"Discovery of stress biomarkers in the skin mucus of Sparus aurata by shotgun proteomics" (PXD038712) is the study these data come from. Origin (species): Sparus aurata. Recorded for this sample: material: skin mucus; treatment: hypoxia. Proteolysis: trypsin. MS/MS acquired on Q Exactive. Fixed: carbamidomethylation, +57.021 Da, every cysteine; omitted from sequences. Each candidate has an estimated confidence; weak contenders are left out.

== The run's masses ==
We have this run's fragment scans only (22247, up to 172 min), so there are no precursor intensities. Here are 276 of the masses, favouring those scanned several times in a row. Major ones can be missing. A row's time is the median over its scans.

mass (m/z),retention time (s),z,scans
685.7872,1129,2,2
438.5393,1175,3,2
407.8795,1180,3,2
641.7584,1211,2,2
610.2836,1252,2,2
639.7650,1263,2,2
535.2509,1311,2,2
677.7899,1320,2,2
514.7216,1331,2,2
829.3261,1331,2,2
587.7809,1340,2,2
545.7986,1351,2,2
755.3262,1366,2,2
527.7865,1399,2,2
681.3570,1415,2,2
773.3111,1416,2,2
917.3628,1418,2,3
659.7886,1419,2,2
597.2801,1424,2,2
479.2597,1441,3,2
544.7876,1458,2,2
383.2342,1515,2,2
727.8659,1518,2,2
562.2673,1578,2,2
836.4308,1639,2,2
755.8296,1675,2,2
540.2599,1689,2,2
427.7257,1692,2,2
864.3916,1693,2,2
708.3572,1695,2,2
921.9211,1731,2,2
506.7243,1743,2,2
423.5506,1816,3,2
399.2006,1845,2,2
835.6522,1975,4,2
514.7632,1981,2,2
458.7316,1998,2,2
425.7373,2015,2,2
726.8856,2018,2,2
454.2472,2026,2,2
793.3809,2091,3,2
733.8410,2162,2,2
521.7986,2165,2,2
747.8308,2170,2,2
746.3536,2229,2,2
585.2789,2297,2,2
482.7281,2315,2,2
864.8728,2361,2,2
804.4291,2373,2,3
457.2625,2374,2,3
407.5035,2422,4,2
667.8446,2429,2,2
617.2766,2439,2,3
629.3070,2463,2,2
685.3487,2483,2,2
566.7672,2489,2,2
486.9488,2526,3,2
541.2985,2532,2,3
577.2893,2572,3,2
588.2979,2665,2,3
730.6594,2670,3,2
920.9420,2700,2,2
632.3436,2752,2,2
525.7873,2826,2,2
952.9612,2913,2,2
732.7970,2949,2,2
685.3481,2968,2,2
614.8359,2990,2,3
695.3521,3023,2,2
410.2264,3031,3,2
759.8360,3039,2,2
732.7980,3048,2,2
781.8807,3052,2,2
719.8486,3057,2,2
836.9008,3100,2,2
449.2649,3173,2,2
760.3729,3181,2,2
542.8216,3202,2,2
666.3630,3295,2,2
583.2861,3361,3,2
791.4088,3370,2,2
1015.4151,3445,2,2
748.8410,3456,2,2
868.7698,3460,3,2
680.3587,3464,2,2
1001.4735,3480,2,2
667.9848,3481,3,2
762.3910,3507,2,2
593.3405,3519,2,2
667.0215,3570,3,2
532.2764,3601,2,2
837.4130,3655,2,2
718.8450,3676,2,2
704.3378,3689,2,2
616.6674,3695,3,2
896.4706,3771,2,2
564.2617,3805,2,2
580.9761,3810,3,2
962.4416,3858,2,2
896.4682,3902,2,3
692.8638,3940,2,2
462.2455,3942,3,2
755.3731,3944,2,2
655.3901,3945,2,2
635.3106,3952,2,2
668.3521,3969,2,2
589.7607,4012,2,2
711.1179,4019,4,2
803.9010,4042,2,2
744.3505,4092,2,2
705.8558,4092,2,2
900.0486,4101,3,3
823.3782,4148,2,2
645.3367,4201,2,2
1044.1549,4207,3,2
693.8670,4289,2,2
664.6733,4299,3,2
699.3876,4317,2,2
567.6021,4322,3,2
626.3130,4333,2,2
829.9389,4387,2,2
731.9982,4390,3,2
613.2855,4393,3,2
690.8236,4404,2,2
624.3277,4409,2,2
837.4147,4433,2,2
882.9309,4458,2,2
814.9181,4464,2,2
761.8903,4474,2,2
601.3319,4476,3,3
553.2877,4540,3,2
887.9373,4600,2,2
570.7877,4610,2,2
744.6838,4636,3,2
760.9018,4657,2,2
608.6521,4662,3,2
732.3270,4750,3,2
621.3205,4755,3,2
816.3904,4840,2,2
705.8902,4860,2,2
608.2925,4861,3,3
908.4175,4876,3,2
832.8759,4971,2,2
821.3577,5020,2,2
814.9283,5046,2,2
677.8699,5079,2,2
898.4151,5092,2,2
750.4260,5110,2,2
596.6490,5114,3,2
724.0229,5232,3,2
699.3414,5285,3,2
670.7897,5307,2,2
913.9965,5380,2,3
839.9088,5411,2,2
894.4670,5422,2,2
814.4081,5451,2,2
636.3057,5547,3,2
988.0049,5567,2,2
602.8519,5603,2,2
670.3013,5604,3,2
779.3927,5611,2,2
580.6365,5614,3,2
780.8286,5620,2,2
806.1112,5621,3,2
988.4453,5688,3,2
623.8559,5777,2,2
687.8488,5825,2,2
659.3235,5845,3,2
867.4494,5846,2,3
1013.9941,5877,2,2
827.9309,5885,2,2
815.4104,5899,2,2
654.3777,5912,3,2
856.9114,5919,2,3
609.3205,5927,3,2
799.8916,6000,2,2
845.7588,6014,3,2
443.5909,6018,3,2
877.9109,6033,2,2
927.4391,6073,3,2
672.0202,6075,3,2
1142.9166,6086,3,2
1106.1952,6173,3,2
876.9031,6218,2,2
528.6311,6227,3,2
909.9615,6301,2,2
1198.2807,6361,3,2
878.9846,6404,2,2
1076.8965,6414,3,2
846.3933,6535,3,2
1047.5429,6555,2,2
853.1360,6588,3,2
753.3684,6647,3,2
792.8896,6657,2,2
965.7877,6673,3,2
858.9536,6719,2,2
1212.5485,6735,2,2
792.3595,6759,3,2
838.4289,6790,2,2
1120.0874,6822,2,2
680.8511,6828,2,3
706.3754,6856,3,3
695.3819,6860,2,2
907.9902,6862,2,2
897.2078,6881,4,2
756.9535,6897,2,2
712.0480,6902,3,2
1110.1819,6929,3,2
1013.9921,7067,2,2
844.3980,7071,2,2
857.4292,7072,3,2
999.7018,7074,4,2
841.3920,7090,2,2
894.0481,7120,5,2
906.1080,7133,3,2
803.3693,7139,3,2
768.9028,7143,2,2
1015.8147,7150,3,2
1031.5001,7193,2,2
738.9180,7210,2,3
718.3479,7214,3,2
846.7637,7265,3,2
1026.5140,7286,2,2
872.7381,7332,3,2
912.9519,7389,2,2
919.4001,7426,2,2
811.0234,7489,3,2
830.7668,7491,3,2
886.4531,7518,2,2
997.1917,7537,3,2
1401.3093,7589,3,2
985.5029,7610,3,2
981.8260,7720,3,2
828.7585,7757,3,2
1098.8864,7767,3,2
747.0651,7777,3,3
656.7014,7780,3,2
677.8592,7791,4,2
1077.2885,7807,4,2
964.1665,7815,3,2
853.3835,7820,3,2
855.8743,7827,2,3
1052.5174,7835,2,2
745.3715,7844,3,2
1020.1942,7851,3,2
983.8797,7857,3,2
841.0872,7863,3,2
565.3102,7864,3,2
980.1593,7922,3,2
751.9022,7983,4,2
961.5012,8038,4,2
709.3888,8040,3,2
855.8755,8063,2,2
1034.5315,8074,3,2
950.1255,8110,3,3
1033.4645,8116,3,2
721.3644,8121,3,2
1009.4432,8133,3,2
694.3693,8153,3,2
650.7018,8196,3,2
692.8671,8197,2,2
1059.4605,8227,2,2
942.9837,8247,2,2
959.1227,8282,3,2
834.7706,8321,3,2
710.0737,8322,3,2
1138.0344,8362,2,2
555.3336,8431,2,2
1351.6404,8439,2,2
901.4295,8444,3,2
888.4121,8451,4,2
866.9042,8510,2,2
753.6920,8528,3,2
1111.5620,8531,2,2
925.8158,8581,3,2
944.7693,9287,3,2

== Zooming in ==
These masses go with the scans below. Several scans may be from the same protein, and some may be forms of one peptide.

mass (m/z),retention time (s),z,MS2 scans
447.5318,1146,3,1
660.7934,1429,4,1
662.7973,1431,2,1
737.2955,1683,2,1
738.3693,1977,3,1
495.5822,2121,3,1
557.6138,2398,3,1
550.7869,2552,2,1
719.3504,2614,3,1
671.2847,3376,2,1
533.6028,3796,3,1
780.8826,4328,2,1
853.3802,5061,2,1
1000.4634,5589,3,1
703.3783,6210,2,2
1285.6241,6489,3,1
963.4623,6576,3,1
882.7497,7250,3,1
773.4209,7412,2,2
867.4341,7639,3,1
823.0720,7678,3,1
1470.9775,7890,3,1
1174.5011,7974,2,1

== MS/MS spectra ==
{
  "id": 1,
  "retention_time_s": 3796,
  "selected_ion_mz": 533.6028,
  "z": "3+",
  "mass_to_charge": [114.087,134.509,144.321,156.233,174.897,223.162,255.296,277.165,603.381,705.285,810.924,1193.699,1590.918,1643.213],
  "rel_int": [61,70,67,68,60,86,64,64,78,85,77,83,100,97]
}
ID: AEEELYSSSSQLKK
Estimated confidence: 45%
Assignments: y5+ 603.381

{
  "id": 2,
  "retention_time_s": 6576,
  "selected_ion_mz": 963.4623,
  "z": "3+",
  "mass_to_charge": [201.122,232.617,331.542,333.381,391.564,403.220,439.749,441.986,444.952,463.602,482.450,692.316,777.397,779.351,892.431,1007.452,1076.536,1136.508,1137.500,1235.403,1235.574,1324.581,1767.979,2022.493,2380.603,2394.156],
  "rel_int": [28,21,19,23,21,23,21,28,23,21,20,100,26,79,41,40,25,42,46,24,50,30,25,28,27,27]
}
ID: VVLQSGKDDYINASYVEDLSPYCPR
Estimated confidence: 90%
Assignments: int. LS 201.122 | y5+ 692.316 | y6+ 779.351 | y7+ 892.431 | y8+ 1007.452 | y9+ 1136.508 | y10+ 1235.574

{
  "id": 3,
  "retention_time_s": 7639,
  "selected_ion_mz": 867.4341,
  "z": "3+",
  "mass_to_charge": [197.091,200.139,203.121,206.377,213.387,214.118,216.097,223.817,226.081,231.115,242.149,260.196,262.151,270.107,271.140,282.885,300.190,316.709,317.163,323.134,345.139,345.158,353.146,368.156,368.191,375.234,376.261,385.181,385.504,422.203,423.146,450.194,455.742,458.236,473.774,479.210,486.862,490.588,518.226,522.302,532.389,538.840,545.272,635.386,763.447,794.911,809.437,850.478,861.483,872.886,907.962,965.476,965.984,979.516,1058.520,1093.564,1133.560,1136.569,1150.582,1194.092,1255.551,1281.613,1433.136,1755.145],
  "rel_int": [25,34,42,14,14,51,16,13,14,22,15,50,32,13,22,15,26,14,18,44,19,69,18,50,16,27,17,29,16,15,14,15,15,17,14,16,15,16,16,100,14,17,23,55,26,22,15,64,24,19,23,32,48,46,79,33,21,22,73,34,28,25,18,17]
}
ID: no peptide assigned
Seems to contain ions of: MVNISEQFGPTDMGNESQIFISR (3+), giving b2+ 231.115 | y2+ 262.151 | b3+ 345.158 | y3+ 375.234 | y4+ 522.302 | b5+ 545.272 | y5+ 635.386 | y6+ 763.447 | y7+ 850.478 | y8+ 979.516 | y9+ 1093.564 | y10+ 1150.582

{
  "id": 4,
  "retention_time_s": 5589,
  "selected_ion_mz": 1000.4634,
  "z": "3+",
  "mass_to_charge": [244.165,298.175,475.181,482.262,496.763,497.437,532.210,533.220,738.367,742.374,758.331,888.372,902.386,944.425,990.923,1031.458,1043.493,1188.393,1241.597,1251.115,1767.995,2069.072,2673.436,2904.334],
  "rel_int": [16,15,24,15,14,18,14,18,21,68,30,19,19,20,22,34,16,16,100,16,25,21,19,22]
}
ID: SDSKDPQPTTNPFDDIPLSSDPSADQPK
Estimated confidence: 90%
Assignments: y2+ 244.165 | int. PLS 298.175 | int. PFDD 475.181 | b5+ 533.220 | y7+ 742.374 | b7+ 758.331 | y9+ 944.425 | y10+ 1031.458 | y12+ 1241.597

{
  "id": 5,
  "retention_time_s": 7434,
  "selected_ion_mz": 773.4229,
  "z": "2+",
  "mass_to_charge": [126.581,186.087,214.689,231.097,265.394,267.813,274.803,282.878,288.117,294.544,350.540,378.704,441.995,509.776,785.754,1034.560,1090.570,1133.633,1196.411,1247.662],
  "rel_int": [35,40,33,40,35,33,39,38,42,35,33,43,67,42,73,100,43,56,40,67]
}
ID: ANINVENAFLTLAR
Estimated confidence: 90%
Assignments: b2+ 186.087 | y9+ 1034.560 | y10+ 1133.633 | y11+ 1247.662

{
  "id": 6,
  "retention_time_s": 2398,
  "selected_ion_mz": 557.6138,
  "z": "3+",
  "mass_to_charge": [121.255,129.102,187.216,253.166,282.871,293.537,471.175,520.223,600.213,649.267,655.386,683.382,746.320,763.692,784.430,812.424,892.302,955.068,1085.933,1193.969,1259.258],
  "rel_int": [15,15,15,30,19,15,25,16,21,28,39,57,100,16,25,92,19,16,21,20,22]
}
ID: LRVENAELPEDEEK
Estimated confidence: 90%
Assignments: y1-H2O+ 129.102 | b2-NH3+ 253.166 | y4+ 520.223 | int. PEDEE 600.213 | y5+ 649.267 | a6+ 655.386 | b6+ 683.382 | y6+ 746.320 | a7+ 784.430 | b7+ 812.424

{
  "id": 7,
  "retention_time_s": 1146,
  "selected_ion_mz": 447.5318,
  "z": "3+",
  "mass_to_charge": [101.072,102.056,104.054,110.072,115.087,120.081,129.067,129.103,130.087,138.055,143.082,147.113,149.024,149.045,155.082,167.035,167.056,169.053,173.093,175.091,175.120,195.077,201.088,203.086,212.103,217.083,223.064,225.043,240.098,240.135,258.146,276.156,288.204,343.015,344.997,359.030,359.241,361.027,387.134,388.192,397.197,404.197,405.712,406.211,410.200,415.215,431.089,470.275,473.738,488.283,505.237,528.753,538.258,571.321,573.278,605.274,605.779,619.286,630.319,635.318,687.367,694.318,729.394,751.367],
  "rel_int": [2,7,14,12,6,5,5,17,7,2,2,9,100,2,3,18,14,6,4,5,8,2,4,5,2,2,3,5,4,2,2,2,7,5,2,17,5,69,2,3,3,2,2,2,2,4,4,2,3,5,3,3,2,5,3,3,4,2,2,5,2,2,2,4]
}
ID: MAETDVDRM(ox)EK
Estimated confidence: 90%
Assignments: Imm-E 102.056 | Imm-M 104.054 | y1-H2O+ 129.103 | y1-NH3+ 130.087 | y1+ 147.113 | a2+ 175.091 | b2+ 203.086 | y3++ 212.103 | y2-H2O+ 258.146 | y2+ 276.156 | y6-H2O++ 388.192 | y6++ 397.197 | y8++ 505.237 | y10-CH4SO++ 573.278 | y10++ 605.274 | y10++ iso1 605.779 | y5-CH4SO+ 630.319 | y5+ 694.318 | y6-CH4SO+ 729.394

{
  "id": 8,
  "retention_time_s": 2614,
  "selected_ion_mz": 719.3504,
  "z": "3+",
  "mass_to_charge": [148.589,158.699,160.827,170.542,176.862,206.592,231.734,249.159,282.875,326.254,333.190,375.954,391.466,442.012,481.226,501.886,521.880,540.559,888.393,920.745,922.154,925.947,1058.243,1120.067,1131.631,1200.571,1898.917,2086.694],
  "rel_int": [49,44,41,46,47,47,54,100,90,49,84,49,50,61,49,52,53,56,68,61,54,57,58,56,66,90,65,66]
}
ID: none found

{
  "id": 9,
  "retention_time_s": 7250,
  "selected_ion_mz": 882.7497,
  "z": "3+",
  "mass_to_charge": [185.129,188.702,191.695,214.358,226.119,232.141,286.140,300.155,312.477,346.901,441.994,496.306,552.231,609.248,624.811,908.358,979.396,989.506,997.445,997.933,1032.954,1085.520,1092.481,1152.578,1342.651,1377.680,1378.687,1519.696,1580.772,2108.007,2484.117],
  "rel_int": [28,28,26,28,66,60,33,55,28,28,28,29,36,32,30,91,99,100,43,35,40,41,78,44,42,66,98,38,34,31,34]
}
ID: LGEVALAYAQAGCHIIAPSDMMDGR
Estimated confidence: 90%
Assignments: y2+ 232.141 | int. GEV 286.140 | b3+ 300.155 | y5+ 609.248 | y8+ 908.358 | y9+ 979.396 | y10+ 1092.481

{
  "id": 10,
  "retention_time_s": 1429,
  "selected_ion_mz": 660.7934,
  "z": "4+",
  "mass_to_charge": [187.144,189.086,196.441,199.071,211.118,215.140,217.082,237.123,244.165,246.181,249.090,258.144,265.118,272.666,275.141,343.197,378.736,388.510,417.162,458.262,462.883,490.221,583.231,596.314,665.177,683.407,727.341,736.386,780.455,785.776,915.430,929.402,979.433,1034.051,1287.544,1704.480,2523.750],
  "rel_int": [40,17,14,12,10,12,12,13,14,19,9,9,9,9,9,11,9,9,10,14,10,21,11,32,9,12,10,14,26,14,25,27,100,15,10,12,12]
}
ID: SEDARPADENGDEDTEEPPKPDVK
Estimated confidence: 90%
Assignments: a2+ 189.086 | b2-H2O+ 199.071 | b2+ 217.082 | y2+ 246.181 | y3-H2O+ 343.197 | y4+ 458.262 | y6+ 683.407 | b7+ 727.341 | y7+ 780.455

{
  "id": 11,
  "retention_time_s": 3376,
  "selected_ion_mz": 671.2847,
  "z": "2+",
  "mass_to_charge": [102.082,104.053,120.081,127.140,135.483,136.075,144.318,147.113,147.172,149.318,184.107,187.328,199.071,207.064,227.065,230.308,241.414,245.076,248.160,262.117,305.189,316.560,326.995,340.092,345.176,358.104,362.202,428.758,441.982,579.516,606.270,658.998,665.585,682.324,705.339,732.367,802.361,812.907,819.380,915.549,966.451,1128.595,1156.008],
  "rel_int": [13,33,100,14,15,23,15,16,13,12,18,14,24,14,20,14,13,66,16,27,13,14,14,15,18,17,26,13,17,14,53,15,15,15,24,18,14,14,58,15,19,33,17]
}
ID: EDMFNVDENTK
Estimated confidence: 99%
Assignments: Imm-M 104.053 | Imm-F 120.081 | y1+ 147.113 | b2-H2O+ 227.065 | b2+ 245.076 | y2+ 248.160 | int. FN 262.117 | y3-NH3+ 345.176 | b3-H2O+ 358.104 | y3+ 362.202 | y5+ 606.270 | y6+ 705.339 | y7-NH3+ 802.361 | y7+ 819.380 | y8+ 966.451

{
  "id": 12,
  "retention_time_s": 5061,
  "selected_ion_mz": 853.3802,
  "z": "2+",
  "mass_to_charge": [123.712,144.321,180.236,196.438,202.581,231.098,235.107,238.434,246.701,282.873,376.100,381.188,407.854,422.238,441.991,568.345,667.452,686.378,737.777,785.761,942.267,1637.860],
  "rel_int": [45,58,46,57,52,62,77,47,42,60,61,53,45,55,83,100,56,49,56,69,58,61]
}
ID: unknown

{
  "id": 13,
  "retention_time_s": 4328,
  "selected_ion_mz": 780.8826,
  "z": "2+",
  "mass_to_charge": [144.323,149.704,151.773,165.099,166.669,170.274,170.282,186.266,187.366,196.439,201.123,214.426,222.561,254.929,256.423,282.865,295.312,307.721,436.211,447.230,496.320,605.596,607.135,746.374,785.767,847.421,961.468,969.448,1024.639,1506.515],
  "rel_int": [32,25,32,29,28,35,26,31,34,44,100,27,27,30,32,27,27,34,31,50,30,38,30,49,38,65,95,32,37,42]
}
ID: DISGNLNTLADSNAR
Estimated confidence: 90%
Assignments: a2+ 201.123 | y4+ 447.230 | y7+ 746.374 | y8+ 847.421 | y9+ 961.468

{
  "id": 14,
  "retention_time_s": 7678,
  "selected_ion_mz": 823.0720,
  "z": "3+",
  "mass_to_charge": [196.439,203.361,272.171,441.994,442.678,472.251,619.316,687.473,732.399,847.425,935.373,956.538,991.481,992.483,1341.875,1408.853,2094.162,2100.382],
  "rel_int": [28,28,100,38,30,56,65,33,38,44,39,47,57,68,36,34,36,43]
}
ID: KLSQATVDLFEDEGSDLFAEPR
Estimated confidence: 90%
Assignments: y2+ 272.171 | y4+ 472.251 | y5+ 619.316 | y6+ 732.399 | y7+ 847.425 | b9+ 956.538 | y9+ 991.481 | y9+ iso1 992.483

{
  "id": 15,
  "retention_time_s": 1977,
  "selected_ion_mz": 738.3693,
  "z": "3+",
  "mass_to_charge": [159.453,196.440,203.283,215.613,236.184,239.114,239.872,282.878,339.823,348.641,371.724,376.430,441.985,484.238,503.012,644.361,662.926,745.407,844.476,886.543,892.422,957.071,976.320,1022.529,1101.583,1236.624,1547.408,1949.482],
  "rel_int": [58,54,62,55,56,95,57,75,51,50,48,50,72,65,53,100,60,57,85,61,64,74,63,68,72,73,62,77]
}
ID: VSGKEPEQQEDAAVTPVVSDK
Estimated confidence: 60%
Assignments: b5-NH3+ 484.238 | y6+ 644.361 | y7+ 745.407 | y8+ 844.476 | y11+ 1101.583

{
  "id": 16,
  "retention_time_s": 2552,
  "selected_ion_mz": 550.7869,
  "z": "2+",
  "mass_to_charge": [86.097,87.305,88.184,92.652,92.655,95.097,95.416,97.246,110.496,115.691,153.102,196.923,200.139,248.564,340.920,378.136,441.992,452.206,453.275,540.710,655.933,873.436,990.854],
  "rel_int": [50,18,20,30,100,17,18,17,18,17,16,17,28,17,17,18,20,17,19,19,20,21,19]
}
ID: unknown

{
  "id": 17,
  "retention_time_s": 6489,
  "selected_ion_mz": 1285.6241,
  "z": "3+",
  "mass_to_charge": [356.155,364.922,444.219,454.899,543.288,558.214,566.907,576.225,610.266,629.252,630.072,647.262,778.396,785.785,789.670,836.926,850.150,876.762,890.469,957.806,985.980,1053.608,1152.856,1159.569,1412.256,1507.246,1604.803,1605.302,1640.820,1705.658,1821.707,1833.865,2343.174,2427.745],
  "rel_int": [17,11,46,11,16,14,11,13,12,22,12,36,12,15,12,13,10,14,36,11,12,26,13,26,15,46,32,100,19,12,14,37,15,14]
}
ID: SDTSGGAAPVGGASGQLVVTATHPYTGQQPGDLSFVPGDR
Estimated confidence: 60%
Assignments: y4+ 444.219 | y5+ 543.288 | b7-H2O+ 558.214 | b7+ 576.225 | b8-H2O+ 629.252 | b8+ 647.262 | y8+ 890.469 | y18++ 985.980 | y11+ 1159.569 | y32++ 1604.803 | y32++ iso1 1605.302 | y17+ 1833.865

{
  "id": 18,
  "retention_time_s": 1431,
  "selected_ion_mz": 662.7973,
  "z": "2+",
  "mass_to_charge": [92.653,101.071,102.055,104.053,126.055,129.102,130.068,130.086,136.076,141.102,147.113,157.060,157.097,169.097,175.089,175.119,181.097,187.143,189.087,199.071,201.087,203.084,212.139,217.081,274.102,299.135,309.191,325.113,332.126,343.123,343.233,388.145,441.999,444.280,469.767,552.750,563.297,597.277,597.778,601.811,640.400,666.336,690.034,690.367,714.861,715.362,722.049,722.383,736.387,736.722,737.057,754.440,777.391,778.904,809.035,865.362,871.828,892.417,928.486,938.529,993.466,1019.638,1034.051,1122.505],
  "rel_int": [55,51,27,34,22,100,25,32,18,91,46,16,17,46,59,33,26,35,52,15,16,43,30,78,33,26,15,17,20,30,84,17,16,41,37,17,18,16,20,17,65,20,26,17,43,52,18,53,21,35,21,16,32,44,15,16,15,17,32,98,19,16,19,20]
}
Compared with scan 7, this peptide measures about 15.99 Da lighter. Recurring here: scan 7's b2+ and y1+. Moved by the same mass, divided by the ion's charge: that scan's y10++ to 597.277.
ID: MAETDVDRMEK
Estimated confidence: 99%
Assignments: Imm-E 102.055 | Imm-M 104.053 | y1-H2O+ 129.102 | y1-NH3+ 130.086 | y1+ 147.113 | a2+ 175.089 | b2+ 203.084 | b3+ 332.126 | y9-H2O++ 552.750 | y4+ 563.297 | y10++ 597.277 | y10++ iso1 597.778 | y6+ 777.391 | y7+ 892.417 | y8+ 993.466 | y9+ 1122.505

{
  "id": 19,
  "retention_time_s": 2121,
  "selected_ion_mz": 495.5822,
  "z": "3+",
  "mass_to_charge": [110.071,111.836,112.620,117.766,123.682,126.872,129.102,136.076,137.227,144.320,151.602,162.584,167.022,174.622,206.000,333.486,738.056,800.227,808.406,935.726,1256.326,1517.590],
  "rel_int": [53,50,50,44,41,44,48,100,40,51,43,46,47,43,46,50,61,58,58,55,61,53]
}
ID: unassigned

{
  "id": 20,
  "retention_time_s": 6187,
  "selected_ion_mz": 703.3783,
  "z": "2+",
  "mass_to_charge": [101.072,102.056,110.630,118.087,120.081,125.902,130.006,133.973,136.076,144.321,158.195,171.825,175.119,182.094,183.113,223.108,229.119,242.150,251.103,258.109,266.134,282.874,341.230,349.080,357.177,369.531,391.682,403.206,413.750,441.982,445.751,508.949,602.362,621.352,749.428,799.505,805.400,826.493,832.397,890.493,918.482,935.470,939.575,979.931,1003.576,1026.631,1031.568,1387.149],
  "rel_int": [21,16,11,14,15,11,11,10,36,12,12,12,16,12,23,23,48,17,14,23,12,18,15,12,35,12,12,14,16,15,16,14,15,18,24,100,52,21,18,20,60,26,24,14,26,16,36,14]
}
ID: not identified

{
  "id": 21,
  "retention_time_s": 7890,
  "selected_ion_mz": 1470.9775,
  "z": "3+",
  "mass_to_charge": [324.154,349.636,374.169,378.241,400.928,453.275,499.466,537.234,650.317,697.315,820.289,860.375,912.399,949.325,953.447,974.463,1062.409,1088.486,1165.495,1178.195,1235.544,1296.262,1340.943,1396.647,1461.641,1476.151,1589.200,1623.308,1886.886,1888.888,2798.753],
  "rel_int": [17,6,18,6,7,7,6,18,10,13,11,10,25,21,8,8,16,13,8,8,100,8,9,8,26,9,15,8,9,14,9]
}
ID: DTSEEEEELVEPVSAHGPKIEEEEQEPEPPEPFEYIDE
Estimated confidence: 60%
Assignments: int. PEP 324.154 | int. EPF 374.169 | int. PFEY 537.234 | int. PFEYI 650.317 | int. PPEPFE 697.315 | b7+ 820.289 | y7+ 912.399 | b8+ 949.325 | b9+ 1062.409 | y10+ 1235.544 | y12+ 1461.641

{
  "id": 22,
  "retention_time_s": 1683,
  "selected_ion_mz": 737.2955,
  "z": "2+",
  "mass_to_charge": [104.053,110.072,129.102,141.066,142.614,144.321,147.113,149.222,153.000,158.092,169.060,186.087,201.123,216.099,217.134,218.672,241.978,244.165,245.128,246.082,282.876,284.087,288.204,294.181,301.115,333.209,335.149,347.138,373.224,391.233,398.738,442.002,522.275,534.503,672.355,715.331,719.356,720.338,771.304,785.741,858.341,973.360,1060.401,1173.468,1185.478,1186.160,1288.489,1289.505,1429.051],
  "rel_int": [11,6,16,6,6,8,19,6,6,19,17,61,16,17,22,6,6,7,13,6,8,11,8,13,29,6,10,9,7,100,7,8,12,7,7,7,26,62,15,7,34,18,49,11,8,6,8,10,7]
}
ID: NADISDSGSYECR
Estimated confidence: 99%
Assignments: a2+ 158.092 | b2-NH3+ 169.060 | b2+ 186.087 | b3-NH3+ 284.087 | b3+ 301.115 | y2+ 335.149 | y6+ 771.304 | y7+ 858.341 | y8+ 973.360 | y9+ 1060.401 | y10+ 1173.468 | y11+ 1288.489

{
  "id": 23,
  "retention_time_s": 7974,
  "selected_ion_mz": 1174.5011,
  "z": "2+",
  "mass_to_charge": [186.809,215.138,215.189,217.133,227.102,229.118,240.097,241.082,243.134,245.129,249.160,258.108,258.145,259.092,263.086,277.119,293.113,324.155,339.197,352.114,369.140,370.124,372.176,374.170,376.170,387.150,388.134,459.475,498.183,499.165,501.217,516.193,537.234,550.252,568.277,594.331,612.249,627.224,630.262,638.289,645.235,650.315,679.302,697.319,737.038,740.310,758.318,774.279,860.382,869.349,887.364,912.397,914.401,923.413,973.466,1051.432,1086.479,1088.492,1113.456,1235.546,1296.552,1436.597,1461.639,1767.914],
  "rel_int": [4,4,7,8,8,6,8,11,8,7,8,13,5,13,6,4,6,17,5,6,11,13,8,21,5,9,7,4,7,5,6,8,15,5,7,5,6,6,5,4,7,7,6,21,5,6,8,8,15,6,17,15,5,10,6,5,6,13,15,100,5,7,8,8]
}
ID: IEEEEQEPEPPEPFEYIDE
Estimated confidence: 99%
Assignments: a2+ 215.138 | b2+ 243.134 | y2+ 263.086 | int. PEP 324.155 | int. EEQ-H2O 369.140 | int. EEE-H2O 370.124 | b3+ 372.176 | int. EPF 374.170 | y3+ 376.170 | int. EEQ 387.150 | int. EEE 388.134 | b4+ 501.217 | int. EEEQ 516.193 | int. PFEY 537.234 | int. PEPPE 550.252 | int. PPEPF 568.277 | b5-H2O+ 612.249 | b5+ 630.262 | int. PFEYI 650.315 | int. PPEPFE 697.319 | b6-H2O+ 740.310 | b6+ 758.318 | b7-H2O+ 869.349 | b7+ 887.364 | y7+ 912.397 | b9+ 1113.456 | y10+ 1235.546 | b12+ 1436.597 | y12+ 1461.639

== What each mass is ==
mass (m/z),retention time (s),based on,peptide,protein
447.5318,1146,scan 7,MAETDVDRM(ox)EK,Lysozyme g (A0A671VMJ2)
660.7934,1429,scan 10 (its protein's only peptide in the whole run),SEDARPADENGDEDTEEPPKPDVK,NUP50 (rests on one peptide)
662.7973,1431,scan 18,MAETDVDRMEK,Lysozyme g (A0A671VMJ2)
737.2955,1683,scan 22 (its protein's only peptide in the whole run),NADISDSGSYECR,Ig-like domain-containing protein (A0A671U3F0) (rests on one peptide)
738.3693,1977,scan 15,VSGKEPEQQEDAAVTPVVSDK (uncertain),"rab11fip1a, if the peptide is right"
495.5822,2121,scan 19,unlabelled,-
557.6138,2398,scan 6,LRVENAELPEDEEK,PSMD1
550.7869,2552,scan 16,unlabelled,-
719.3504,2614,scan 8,unlabelled,-
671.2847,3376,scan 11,EDMFNVDENTK,Thyroxine-binding globulin (A0A671VW10)
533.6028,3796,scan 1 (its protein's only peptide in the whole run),AEEELYSSSSQLKK (only a guess),"plcg2, if the peptide is right (rests on one peptide)"
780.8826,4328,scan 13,DISGNLNTLADSNAR,MTA2
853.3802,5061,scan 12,unlabelled,-
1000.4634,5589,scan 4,SDSKDPQPTTNPFDDIPLSSDPSADQPK,rab11fip1a
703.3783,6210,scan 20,unlabelled,-
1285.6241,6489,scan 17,SDTSGGAAPVGGASGQLVVTATHPYTGQQPGDLSFVPGDR (uncertain),"sh3yl1, if the peptide is right"
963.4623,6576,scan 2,VVLQSGKDDYINASYVEDLSPYCPR,PTPN23
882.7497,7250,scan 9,LGEVALAYAQAGCHIIAPSDMMDGR,ALAD
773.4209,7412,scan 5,ANINVENAFLTLAR,RAB8A
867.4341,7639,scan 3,unlabelled,-
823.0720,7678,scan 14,KLSQATVDLFEDEGSDLFAEPR,SNX1
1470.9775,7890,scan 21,DTSEEEEELVEPVSAHGPKIEEEEQEPEPPEPFEYIDE (uncertain),"PSMD1, if the peptide is right"
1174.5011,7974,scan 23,IEEEEQEPEPPEPFEYIDE,PSMD1

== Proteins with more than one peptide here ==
- Scans 6 and 23: 2 peptides of 26S proteasome non-ATPase regulatory subunit 1 (PSMD1, A0A671Z486). These scans cover residues 111-124 and 943-961 of its 961 residues. Scan 21 may belong here too.